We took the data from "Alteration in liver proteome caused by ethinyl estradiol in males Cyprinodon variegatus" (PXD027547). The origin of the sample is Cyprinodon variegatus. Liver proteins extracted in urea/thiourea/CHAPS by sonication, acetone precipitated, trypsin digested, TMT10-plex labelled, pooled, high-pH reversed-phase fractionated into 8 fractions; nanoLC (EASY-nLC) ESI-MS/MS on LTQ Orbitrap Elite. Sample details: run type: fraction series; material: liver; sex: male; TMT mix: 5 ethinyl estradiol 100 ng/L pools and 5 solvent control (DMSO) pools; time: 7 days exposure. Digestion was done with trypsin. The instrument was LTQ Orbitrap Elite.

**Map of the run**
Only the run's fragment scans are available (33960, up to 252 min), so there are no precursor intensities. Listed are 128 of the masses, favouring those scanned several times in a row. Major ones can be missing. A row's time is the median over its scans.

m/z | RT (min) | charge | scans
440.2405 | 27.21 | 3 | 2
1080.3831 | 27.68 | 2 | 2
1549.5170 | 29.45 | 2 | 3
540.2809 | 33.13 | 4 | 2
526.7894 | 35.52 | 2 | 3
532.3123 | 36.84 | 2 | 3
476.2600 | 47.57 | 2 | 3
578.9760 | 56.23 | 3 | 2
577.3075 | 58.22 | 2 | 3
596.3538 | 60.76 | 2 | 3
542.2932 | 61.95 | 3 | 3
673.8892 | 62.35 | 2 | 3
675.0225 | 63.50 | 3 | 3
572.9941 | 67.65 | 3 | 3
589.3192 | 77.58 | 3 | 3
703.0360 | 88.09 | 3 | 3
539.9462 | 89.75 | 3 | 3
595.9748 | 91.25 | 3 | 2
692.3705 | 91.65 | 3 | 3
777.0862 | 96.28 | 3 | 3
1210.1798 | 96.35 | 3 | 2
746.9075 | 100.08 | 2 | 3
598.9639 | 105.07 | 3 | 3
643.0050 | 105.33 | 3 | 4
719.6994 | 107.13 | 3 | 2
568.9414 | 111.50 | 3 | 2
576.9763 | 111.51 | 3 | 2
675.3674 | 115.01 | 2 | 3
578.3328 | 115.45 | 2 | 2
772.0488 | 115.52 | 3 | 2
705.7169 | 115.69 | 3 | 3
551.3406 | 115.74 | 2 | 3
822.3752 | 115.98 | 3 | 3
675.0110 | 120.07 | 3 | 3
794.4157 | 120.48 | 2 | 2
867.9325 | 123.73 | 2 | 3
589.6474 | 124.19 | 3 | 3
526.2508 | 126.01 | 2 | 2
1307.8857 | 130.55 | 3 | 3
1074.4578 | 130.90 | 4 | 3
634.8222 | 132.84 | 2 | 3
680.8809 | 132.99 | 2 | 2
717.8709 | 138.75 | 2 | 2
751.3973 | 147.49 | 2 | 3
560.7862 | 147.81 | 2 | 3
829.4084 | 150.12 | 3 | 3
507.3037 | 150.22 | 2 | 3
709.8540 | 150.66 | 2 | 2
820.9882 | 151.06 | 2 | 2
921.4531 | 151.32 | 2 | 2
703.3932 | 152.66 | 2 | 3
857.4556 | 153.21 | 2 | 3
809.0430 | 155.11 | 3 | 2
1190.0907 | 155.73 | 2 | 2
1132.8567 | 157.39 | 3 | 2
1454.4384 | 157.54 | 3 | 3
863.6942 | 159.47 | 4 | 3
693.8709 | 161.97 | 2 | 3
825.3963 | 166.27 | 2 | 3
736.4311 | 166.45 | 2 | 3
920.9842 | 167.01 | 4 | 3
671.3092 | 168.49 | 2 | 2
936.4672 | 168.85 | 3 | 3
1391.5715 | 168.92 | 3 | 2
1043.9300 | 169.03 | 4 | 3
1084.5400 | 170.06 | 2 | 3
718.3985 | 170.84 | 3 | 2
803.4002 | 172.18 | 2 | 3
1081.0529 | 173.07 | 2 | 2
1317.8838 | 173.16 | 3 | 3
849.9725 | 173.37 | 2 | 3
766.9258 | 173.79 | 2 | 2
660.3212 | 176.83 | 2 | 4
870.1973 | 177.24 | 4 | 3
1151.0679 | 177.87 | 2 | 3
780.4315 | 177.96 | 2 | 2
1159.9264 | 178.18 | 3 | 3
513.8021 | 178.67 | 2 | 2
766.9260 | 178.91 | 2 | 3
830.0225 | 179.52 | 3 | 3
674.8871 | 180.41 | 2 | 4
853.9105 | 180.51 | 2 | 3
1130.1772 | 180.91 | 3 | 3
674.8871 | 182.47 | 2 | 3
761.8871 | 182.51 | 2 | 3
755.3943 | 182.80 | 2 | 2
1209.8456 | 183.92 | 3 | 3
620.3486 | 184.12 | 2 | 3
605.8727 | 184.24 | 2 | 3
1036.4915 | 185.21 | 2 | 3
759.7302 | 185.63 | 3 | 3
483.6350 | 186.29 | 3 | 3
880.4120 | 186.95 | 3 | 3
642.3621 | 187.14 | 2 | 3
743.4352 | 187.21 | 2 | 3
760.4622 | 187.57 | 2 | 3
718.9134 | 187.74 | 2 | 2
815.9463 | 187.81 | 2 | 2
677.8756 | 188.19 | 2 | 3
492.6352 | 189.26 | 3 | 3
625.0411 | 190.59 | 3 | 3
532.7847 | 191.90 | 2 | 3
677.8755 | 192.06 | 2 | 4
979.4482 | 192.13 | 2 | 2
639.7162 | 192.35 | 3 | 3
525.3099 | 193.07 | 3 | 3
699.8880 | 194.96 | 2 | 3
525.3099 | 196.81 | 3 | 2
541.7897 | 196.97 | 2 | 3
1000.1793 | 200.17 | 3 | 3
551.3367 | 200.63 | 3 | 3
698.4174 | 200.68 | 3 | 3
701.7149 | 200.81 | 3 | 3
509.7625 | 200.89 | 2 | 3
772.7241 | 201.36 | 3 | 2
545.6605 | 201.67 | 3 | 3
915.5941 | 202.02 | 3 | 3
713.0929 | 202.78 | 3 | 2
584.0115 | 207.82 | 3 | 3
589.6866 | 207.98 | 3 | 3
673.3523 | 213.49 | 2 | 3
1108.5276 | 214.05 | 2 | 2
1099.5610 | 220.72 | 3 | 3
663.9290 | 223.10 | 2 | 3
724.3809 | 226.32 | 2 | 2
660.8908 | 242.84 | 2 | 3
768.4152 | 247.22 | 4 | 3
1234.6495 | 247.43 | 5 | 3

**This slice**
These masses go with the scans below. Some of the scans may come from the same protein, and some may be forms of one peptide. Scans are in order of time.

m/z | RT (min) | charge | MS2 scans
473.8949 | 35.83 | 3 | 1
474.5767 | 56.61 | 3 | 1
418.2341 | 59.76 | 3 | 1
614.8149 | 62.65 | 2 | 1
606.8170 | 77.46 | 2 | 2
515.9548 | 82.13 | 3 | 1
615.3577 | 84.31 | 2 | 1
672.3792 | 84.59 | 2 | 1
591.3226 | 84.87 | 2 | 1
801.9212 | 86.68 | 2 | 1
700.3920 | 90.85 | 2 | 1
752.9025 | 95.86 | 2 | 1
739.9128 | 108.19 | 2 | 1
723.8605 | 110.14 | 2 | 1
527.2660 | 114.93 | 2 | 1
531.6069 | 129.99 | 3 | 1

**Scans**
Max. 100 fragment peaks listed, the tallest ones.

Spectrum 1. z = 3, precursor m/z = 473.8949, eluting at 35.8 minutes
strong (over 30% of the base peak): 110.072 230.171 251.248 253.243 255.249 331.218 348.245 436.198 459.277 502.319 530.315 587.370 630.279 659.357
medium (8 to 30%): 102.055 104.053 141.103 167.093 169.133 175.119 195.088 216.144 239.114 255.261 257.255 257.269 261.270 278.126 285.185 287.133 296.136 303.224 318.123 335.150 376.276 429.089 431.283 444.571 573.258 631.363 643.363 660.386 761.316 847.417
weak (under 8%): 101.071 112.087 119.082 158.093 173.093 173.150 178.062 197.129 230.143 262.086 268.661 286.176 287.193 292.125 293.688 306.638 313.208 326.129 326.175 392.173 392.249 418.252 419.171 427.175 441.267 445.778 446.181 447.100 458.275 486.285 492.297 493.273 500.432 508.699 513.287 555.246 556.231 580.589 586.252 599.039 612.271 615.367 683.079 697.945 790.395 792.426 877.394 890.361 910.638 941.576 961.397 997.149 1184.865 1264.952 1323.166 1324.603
Best match: (+229.16)-TQAEMGHTC(+57.02)R - very high
Labelled peaks: 101.071 = immonium Q; 102.055 = immonium E; 104.053 = immonium M; 110.072 = immonium H; 112.087 = immonium R-17; 158.093 = y1-17; 167.093 = internal GH-28; 175.119 = y1; 195.088 = internal GH; 230.171 = tag ion; 239.114 = internal HT; 262.086 = internal TC(+57.02); 278.126 = y4-18^2; 287.133 = y4^2; 296.136 = internal GHT; 303.224 = a1; 306.638 = y5-18^2; 318.123 = y2-17; 326.129 = internal MGH; 331.218 = b1; 335.150 = y2; 419.171 = y3-17; 427.175 = internal MGHT; 431.283 = a2; 436.198 = y3; 441.267 = b2-18; 459.277 = b2; 502.319 = a3; 513.287 = b3-17; 530.315 = b3; 555.246 = y4-18; 556.231 = y4-17; 573.258 = y4; 612.271 = y5-18; 630.279 = y5; 631.363 = a4; 659.357 = b4; 761.316 = y6; 790.395 = b5; 847.417 = b6; 890.361 = y7; 961.397 = y8

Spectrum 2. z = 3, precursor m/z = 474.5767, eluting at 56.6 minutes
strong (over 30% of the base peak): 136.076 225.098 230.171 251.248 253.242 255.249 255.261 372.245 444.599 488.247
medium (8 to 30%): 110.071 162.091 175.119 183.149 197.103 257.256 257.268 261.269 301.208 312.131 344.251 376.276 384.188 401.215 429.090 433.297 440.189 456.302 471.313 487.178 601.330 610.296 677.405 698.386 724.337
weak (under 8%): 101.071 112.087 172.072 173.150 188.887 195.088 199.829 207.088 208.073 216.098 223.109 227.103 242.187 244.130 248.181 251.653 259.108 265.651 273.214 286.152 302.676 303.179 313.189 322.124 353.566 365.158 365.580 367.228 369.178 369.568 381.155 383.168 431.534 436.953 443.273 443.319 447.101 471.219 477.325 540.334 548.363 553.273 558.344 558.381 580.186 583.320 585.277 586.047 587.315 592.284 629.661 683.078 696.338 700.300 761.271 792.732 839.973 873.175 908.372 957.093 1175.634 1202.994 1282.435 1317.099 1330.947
Best match: SHSAGLGNPLSPER - very high
Labelled peaks: 110.071 = immonium H; 112.087 = immonium R-17; 175.119 = y1; 197.103 = a2; 207.088 = b2-18; 216.098 = internal SAG; 225.098 = b2; 286.152 = y2-18; 312.131 = b3; 365.158 = b4-18; 383.168 = b4; 384.188 = y3-17; 401.215 = y3; 440.189 = b5; 471.219 = y4-17; 488.247 = y4; 553.273 = b6; 583.320 = y5-18; 592.284 = b7-18; 601.330 = y5; 610.296 = b7; 698.386 = y6; 724.337 = b8

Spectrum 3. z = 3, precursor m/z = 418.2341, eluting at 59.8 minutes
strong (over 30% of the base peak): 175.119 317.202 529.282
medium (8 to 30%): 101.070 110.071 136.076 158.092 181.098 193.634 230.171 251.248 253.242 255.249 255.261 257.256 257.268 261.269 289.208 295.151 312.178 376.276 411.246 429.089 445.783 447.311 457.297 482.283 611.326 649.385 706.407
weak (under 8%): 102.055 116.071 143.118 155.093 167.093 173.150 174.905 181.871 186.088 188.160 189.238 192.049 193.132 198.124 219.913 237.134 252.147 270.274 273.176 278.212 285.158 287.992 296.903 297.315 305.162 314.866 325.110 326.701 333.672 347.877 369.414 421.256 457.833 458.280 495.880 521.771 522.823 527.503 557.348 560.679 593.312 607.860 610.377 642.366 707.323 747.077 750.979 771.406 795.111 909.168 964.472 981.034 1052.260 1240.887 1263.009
Best match: (+229.16)-SPDIEAVHR - very high
Labelled peaks: 102.055 = immonium E; 110.071 = immonium H; 158.092 = y1-17; 175.119 = y1; 230.171 = tag ion; 237.134 = internal VH; 289.208 = a1; 295.151 = y2-17; 312.178 = y2; 317.202 = b1; 411.246 = y3; 482.283 = y4; 529.282 = b3; 593.312 = y5-18; 611.326 = y5; 642.366 = b4; 771.406 = b5

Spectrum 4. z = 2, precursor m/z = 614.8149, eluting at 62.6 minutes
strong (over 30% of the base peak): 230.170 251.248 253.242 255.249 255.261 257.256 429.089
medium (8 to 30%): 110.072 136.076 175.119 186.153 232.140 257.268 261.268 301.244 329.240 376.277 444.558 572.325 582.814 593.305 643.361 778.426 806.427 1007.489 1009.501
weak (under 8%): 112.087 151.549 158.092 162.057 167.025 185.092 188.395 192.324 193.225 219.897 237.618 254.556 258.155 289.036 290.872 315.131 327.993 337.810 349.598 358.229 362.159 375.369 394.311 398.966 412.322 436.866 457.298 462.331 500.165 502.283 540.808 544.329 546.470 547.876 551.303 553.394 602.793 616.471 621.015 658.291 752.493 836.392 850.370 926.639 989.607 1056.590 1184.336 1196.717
Best match: (+229.16)-VQDAYTM(+15.99)R - high
Labelled peaks: 112.087 = immonium R-17; 136.076 = immonium Y; 158.092 = y1-17; 175.119 = y1; 230.170 = tag ion; 258.155 = y2-64; 301.244 = a1; 329.240 = b1; 457.298 = b2; 544.329 = a3; 572.325 = b3; 582.814 = prec-64^2; 593.305 = y5-64; 643.361 = b4; 778.426 = a5; 806.427 = b5; 836.392 = y7-64

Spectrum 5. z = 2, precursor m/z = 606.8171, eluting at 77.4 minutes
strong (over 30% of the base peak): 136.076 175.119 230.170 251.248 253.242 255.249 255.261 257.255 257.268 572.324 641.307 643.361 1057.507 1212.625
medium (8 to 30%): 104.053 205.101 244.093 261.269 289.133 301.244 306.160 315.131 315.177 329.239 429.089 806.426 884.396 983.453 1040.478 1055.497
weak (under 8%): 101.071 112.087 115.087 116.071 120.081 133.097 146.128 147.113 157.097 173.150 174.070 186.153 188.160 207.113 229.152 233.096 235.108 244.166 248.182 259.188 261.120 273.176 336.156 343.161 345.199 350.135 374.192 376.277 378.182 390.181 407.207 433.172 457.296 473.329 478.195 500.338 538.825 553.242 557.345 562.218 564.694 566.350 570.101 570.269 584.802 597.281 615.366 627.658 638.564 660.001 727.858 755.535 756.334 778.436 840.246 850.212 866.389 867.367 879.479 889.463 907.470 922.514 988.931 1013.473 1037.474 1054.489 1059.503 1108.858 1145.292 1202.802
Against scan 4, the neutral mass is about 16.00 Da lighter. Shared peaks include scan 4's b1, b2, b3, b4, b5 and y1.
Best match: (+229.16)-VQDAYTMR - very high
Labelled peaks: 101.071 = immonium Q; 104.053 = immonium M; 112.087 = immonium R-17; 136.076 = immonium Y; 175.119 = y1; 230.170 = tag ion; 289.133 = y2-17; 301.244 = a1; 306.160 = y2; 315.131 = internal QDA; 329.239 = b1; 336.156 = internal AYT; 350.135 = internal DAY; 390.181 = y3-17; 407.207 = y3; 457.296 = b2; 478.195 = internal QDAY; 553.242 = y4-17; 570.269 = y4; 572.324 = b3; 615.366 = a4; 641.307 = y5; 643.361 = b4; 756.334 = y6; 806.426 = b5; 866.389 = y7-18; 867.367 = y7-17; 879.479 = a6; 884.396 = y7; 889.463 = b6-18; 907.470 = b6; 1212.625 = prec

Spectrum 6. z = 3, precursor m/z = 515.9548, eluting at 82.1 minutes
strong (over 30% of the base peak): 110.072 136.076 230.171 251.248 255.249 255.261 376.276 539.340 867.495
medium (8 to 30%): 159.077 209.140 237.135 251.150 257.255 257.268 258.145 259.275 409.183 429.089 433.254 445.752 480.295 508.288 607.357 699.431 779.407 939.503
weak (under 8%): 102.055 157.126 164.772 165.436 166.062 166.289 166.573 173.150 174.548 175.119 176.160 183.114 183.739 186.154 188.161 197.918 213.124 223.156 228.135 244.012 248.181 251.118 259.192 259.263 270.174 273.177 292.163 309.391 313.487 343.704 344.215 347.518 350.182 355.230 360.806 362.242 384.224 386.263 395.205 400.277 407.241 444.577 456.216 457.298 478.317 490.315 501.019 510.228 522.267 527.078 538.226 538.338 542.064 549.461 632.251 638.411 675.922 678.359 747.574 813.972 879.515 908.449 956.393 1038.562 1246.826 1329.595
Best match: TGVIHVGDEVYK(+229.16) - very high
Labelled peaks: 102.055 = immonium E; 110.072 = immonium H; 136.076 = immonium Y; 159.077 = b2; 230.171 = tag ion; 258.145 = b3; 270.174 = y2^2; 376.276 = y1; 407.241 = internal GVIH; 409.183 = internal HVGD; 480.295 = a5; 508.288 = b5; 539.340 = y2; 607.357 = b6; 638.411 = y3; 779.407 = b8; 908.449 = b9; 939.503 = y6; 1038.562 = y7

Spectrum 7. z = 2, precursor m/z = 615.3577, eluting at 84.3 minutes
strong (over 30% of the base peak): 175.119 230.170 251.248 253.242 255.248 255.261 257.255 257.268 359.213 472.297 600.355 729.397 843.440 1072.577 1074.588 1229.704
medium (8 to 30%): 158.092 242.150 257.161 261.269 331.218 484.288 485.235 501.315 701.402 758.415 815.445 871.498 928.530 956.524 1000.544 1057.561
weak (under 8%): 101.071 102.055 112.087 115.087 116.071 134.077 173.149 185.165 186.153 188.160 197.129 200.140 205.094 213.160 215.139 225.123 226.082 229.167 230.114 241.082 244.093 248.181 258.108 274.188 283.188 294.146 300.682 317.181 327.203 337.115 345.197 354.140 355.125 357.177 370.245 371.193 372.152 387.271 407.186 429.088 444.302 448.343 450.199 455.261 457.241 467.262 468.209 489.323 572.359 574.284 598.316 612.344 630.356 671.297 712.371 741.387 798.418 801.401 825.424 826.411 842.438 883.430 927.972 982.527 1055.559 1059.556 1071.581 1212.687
Best match: (+229.16)-ELQENLVR - very high
Labelled peaks: 101.071 = immonium Q; 102.055 = immonium E; 112.087 = immonium R-17; 158.092 = y1-17; 175.119 = y1; 230.170 = tag ion; 257.161 = y2-17; 274.188 = y2; 327.203 = internal NLV; 331.218 = a1; 354.140 = internal QEN-18; 357.177 = internal ENL; 359.213 = b1; 370.245 = y3-17; 371.193 = internal LQE; 372.152 = internal QEN; 387.271 = y3; 444.302 = a2; 472.297 = b2; 484.288 = y4-17; 485.235 = internal LQEN; 501.315 = y4; 572.359 = a3; 600.355 = b3; 612.344 = y5-18; 630.356 = y5; 701.402 = a4; 712.371 = b4-17; 729.397 = b4; 741.387 = y6-17; 758.415 = y6; 815.445 = a5; 825.424 = b5-18; 826.411 = b5-17; 843.440 = b5; 871.498 = y7; 928.530 = a6; 956.524 = b6; 1229.704 = prec

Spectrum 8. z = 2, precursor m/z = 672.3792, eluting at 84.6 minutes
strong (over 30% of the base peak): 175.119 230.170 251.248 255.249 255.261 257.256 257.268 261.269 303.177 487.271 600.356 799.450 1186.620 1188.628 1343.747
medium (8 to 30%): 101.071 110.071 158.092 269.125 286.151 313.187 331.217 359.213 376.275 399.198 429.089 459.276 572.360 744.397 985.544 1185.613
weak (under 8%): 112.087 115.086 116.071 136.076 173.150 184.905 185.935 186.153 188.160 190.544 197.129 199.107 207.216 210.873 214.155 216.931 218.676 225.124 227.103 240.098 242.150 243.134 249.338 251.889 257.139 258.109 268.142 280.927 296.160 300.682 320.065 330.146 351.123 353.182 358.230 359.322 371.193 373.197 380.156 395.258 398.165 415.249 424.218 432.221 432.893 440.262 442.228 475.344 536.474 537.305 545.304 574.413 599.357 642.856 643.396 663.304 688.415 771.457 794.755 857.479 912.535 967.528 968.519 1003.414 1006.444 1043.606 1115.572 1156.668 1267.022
Best match: (+229.16)-EQLAQLEQR - high
Labelled peaks: 101.071 = immonium Q; 112.087 = immonium R-17; 158.092 = y1-17; 175.119 = y1; 230.170 = tag ion; 286.151 = y2-17; 303.177 = y2; 313.187 = internal QLA; 331.217 = a1; 353.182 = internal QLE-18; 359.213 = b1; 371.193 = internal QLE; 432.221 = y3; 442.228 = internal AQLE; 459.276 = a2; 487.271 = b2; 545.304 = y4; 572.360 = a3; 600.356 = b3; 744.397 = y6; 771.457 = a5; 799.450 = b5; 857.479 = y7; 912.535 = b6; 967.528 = y8-18; 968.519 = y8-17; 985.544 = y8; 1343.747 = prec

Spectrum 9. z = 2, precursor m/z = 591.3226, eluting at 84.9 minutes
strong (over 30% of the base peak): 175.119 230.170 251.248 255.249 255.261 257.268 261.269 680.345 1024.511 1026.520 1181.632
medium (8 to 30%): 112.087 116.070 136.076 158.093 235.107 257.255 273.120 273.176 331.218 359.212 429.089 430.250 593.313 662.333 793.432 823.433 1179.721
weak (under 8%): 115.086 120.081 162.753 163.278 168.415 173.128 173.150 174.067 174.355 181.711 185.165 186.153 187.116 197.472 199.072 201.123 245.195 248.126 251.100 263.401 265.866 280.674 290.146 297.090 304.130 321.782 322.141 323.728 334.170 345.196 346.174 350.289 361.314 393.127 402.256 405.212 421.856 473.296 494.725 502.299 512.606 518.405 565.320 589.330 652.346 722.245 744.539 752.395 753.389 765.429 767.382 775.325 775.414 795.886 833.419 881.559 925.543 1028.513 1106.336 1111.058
Best match: (+229.16)-EAYSLVDR - high
Labelled peaks: 112.087 = immonium R-17; 136.076 = immonium Y; 158.093 = y1-17; 175.119 = y1; 230.170 = tag ion; 273.120 = y2-17; 290.146 = y2; 304.130 = internal AYS-18; 322.141 = internal AYS; 331.218 = a1; 359.212 = b1; 402.256 = a2; 430.250 = b2; 502.299 = y4; 565.320 = a3; 589.330 = y5; 593.313 = b3; 652.346 = a4; 662.333 = b4-18; 680.345 = b4; 752.395 = y6; 775.414 = b5-18; 793.432 = b5; 823.433 = y7; 1181.632 = prec

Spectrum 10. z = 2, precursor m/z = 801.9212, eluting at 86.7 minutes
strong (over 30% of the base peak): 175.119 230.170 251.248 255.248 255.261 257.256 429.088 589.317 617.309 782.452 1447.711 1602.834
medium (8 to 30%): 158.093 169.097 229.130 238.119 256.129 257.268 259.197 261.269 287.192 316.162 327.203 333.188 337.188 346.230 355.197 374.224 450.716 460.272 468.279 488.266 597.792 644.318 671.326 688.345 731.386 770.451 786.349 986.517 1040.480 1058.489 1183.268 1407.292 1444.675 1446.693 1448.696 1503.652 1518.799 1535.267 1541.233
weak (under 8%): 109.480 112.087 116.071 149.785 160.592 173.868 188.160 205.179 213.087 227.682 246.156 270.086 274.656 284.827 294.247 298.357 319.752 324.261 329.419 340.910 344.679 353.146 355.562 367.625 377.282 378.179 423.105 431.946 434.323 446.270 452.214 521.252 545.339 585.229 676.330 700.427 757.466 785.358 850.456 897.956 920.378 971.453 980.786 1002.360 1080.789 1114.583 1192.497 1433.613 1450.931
Best match: (+229.16)-GSNEADPASVISAR - very high
Labelled peaks: 112.087 = immonium R-17; 158.093 = y1-17; 175.119 = y1; 229.130 = y2-17; 230.170 = tag ion; 238.119 = internal PAS-18; 246.156 = y2; 256.129 = internal PAS; 259.197 = a1; 287.192 = b1; 316.162 = y3-17; 333.188 = y3; 346.230 = a2; 355.197 = internal PASV; 374.224 = b2; 446.270 = y4; 460.272 = a3; 468.279 = internal PASVI; 488.266 = b3; 545.339 = y5; 589.317 = a4; 617.309 = b4; 671.326 = b5-17; 688.345 = b5; 782.452 = y8-18; 785.358 = b6-18; 786.349 = b6-17; 971.453 = b8; 986.517 = y10; 1040.480 = b9-18; 1058.489 = b9; 1602.834 = prec

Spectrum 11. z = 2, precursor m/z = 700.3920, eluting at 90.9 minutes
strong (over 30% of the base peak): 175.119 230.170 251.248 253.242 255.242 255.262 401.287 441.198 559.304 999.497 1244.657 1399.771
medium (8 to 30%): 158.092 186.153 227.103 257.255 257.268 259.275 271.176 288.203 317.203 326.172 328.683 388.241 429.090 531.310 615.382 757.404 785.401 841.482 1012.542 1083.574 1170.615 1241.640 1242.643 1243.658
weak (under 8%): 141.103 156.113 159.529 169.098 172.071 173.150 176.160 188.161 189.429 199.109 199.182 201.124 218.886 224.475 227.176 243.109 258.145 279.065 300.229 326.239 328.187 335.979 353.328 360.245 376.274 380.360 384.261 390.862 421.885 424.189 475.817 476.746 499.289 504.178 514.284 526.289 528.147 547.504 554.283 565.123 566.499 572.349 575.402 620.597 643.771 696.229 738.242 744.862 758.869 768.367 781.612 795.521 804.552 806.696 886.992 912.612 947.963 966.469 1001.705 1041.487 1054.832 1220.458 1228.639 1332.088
Best match: (+229.16)-SAGNPEVDIIR - very high
Labelled peaks: 158.092 = y1-17; 175.119 = y1; 230.170 = tag ion; 243.109 = internal AGN; 271.176 = y2-17; 288.203 = y2; 317.203 = b1; 326.172 = internal PEV; 328.187 = internal VDI; 360.245 = a2; 384.261 = y3-17; 388.241 = b2; 401.287 = y3; 441.198 = internal PEVD; 499.289 = y4-17; 531.310 = a4; 554.283 = internal PEVDI; 559.304 = b4; 615.382 = y5; 757.404 = a6; 768.367 = b6-17; 785.401 = b6; 841.482 = y7; 999.497 = b8; 1012.542 = y9; 1083.574 = y10; 1399.771 = prec

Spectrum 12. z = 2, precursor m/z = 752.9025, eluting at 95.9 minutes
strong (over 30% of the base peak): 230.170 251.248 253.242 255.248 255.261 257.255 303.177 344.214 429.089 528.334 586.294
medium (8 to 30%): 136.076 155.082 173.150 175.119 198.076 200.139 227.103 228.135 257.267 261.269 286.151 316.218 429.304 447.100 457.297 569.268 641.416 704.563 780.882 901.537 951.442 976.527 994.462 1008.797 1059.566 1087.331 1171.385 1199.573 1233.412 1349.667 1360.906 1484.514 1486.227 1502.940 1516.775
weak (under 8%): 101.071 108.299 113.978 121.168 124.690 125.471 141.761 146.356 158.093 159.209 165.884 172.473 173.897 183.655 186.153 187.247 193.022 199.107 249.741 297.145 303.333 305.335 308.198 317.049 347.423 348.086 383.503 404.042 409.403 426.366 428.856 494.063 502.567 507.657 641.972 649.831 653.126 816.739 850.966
Best match: (+229.16)-NLAIYDGPEQR - very high
Labelled peaks: 101.071 = immonium Q; 136.076 = immonium Y; 158.093 = y1-17; 175.119 = y1; 230.170 = tag ion; 286.151 = y2-17; 303.177 = y2; 316.218 = a1; 344.214 = b1; 429.304 = a2; 457.297 = b2; 528.334 = b3; 569.268 = y5-17; 586.294 = y5; 641.416 = b4; 976.527 = b7

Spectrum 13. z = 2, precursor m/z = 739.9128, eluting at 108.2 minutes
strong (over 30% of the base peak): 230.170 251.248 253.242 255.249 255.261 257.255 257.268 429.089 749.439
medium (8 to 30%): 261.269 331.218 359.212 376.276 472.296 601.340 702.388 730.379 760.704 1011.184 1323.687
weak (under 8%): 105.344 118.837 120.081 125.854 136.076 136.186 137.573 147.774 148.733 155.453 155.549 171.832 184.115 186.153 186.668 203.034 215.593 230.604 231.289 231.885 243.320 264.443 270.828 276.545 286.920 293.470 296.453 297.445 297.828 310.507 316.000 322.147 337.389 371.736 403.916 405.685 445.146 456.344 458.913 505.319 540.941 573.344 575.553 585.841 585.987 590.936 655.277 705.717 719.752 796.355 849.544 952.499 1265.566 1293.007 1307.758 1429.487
Best match: (+229.16)-EIEEPFEK(+229.16) - high
Labelled peaks: 120.081 = immonium F; 230.170 = tag ion; 331.218 = a1; 359.212 = b1; 376.276 = y1; 472.296 = b2; 505.319 = y2; 573.344 = a3; 601.340 = b3; 702.388 = a4; 730.379 = b4; 749.439 = y4

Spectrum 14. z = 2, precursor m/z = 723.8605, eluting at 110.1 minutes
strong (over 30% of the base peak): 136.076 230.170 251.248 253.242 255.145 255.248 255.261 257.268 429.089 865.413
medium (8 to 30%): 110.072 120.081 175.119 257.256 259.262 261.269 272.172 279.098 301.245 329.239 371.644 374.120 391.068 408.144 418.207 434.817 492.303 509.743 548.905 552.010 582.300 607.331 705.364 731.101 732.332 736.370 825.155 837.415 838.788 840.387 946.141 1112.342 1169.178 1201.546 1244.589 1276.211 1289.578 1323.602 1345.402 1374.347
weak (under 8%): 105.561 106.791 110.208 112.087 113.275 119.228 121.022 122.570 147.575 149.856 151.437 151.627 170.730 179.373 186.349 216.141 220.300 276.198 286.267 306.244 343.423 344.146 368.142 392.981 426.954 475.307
Best match: (+229.16)-VYDEEFYPR - very high
Labelled peaks: 112.087 = immonium R-17; 120.081 = immonium F; 136.076 = immonium Y; 175.119 = y1; 230.170 = tag ion; 255.145 = y2-17; 272.172 = y2; 301.245 = a1; 329.239 = b1; 374.120 = internal DEE; 418.207 = y3-17; 492.303 = b2; 582.300 = y4; 607.331 = b3; 736.370 = b4; 837.415 = a5; 840.387 = y6; 865.413 = b5

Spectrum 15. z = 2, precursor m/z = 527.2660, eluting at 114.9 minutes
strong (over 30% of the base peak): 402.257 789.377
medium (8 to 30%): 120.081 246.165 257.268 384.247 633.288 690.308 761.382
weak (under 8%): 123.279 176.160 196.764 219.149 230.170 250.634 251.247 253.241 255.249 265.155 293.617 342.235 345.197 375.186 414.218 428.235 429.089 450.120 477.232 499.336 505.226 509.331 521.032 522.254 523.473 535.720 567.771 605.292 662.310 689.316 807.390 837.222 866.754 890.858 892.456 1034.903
Best match: (+229.16)-N(+0.98)C(+57.02)QGVFV - very high
Labelled peaks: 120.081 = immonium F; 230.170 = tag ion; 265.155 = y2; 345.197 = b1; 477.232 = a2; 505.226 = b2; 605.292 = a3; 633.288 = b3; 662.310 = a4; 690.308 = b4; 761.382 = a5; 789.377 = b5

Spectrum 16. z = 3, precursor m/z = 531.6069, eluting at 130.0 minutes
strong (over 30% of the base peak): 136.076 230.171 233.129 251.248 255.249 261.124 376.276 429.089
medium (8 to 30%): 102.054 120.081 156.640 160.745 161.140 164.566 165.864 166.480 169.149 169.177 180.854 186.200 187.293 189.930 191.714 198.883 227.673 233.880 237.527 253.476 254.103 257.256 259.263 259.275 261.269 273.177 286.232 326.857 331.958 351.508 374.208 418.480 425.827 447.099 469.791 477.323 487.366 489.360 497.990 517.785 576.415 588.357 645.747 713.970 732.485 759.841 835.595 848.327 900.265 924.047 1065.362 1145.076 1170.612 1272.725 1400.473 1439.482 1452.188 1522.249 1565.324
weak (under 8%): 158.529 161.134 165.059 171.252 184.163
Best match: unassigned

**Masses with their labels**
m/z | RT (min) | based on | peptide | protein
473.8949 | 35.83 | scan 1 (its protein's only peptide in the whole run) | (+229.16)-TQAEMGHTC(+57.02)R | Oxysterol-binding protein (A0A3Q2E998) (rests on one peptide)
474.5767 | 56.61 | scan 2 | SHSAGLGNPLSPER | Histidine ammonia-lyase (A0A3Q2DZE0)
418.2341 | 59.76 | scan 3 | (+229.16)-SPDIEAVHR | Histidine ammonia-lyase (A0A3Q2DZE0)
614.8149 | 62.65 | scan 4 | (+229.16)-VQDAYTM(+15.99)R | Histidine ammonia-lyase (A0A3Q2DZE0)
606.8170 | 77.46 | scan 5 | (+229.16)-VQDAYTMR | Histidine ammonia-lyase (A0A3Q2DZE0)
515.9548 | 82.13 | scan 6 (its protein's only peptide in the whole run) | TGVIHVGDEVYK(+229.16) | Mitochondrial amidoxime-reducing component 1-like (A0A3Q2DTL8) (rests on one peptide)
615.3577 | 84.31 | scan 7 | (+229.16)-ELQENLVR | Histidine ammonia-lyase (A0A3Q2DZE0)
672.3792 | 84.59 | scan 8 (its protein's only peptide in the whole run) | (+229.16)-EQLAQLEQR | MICOS complex subunit mic25a-like (A0A3Q2CT11) (rests on one peptide)
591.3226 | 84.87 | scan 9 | (+229.16)-EAYSLVDR | Lipase maturation factor (A0A3Q2CE99)
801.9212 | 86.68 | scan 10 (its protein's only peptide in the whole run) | (+229.16)-GSNEADPASVISAR | Dipeptidyl-peptidase 7 (A0A3Q2D890) (rests on one peptide)
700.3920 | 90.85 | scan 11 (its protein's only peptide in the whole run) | (+229.16)-SAGNPEVDIIR | Scavenger receptor class B, member 2a (A0A3Q2E7Y1) (rests on one peptide)
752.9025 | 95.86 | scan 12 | (+229.16)-NLAIYDGPEQR | Electron transfer flavoprotein-ubiquinone oxidoreductase (A0A3Q2DRP8)
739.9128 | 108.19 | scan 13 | (+229.16)-EIEEPFEK(+229.16) | Adenylosuccinate lyase (A0A3Q2CBI9)
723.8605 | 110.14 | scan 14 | (+229.16)-VYDEEFYPR | Lipase maturation factor (A0A3Q2CE99)
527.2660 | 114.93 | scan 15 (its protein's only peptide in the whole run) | (+229.16)-N(+0.98)C(+57.02)QGVFV | Apple domain-containing protein (A0A3Q2D220) (rests on one peptide)
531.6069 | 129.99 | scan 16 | unknown | -

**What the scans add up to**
- Scans 2, 3, 4, 5 and 7: 4 peptides of Histidine ammonia-lyase (A0A3Q2DZE0). These scans cover residues 185-206, 391-398 and 597-605 of its 654 residues.
- Scans 9 and 14: 2 peptides of Lipase maturation factor (A0A3Q2CE99). These scans cover residues 429-436 and 574-582 of its 740 residues.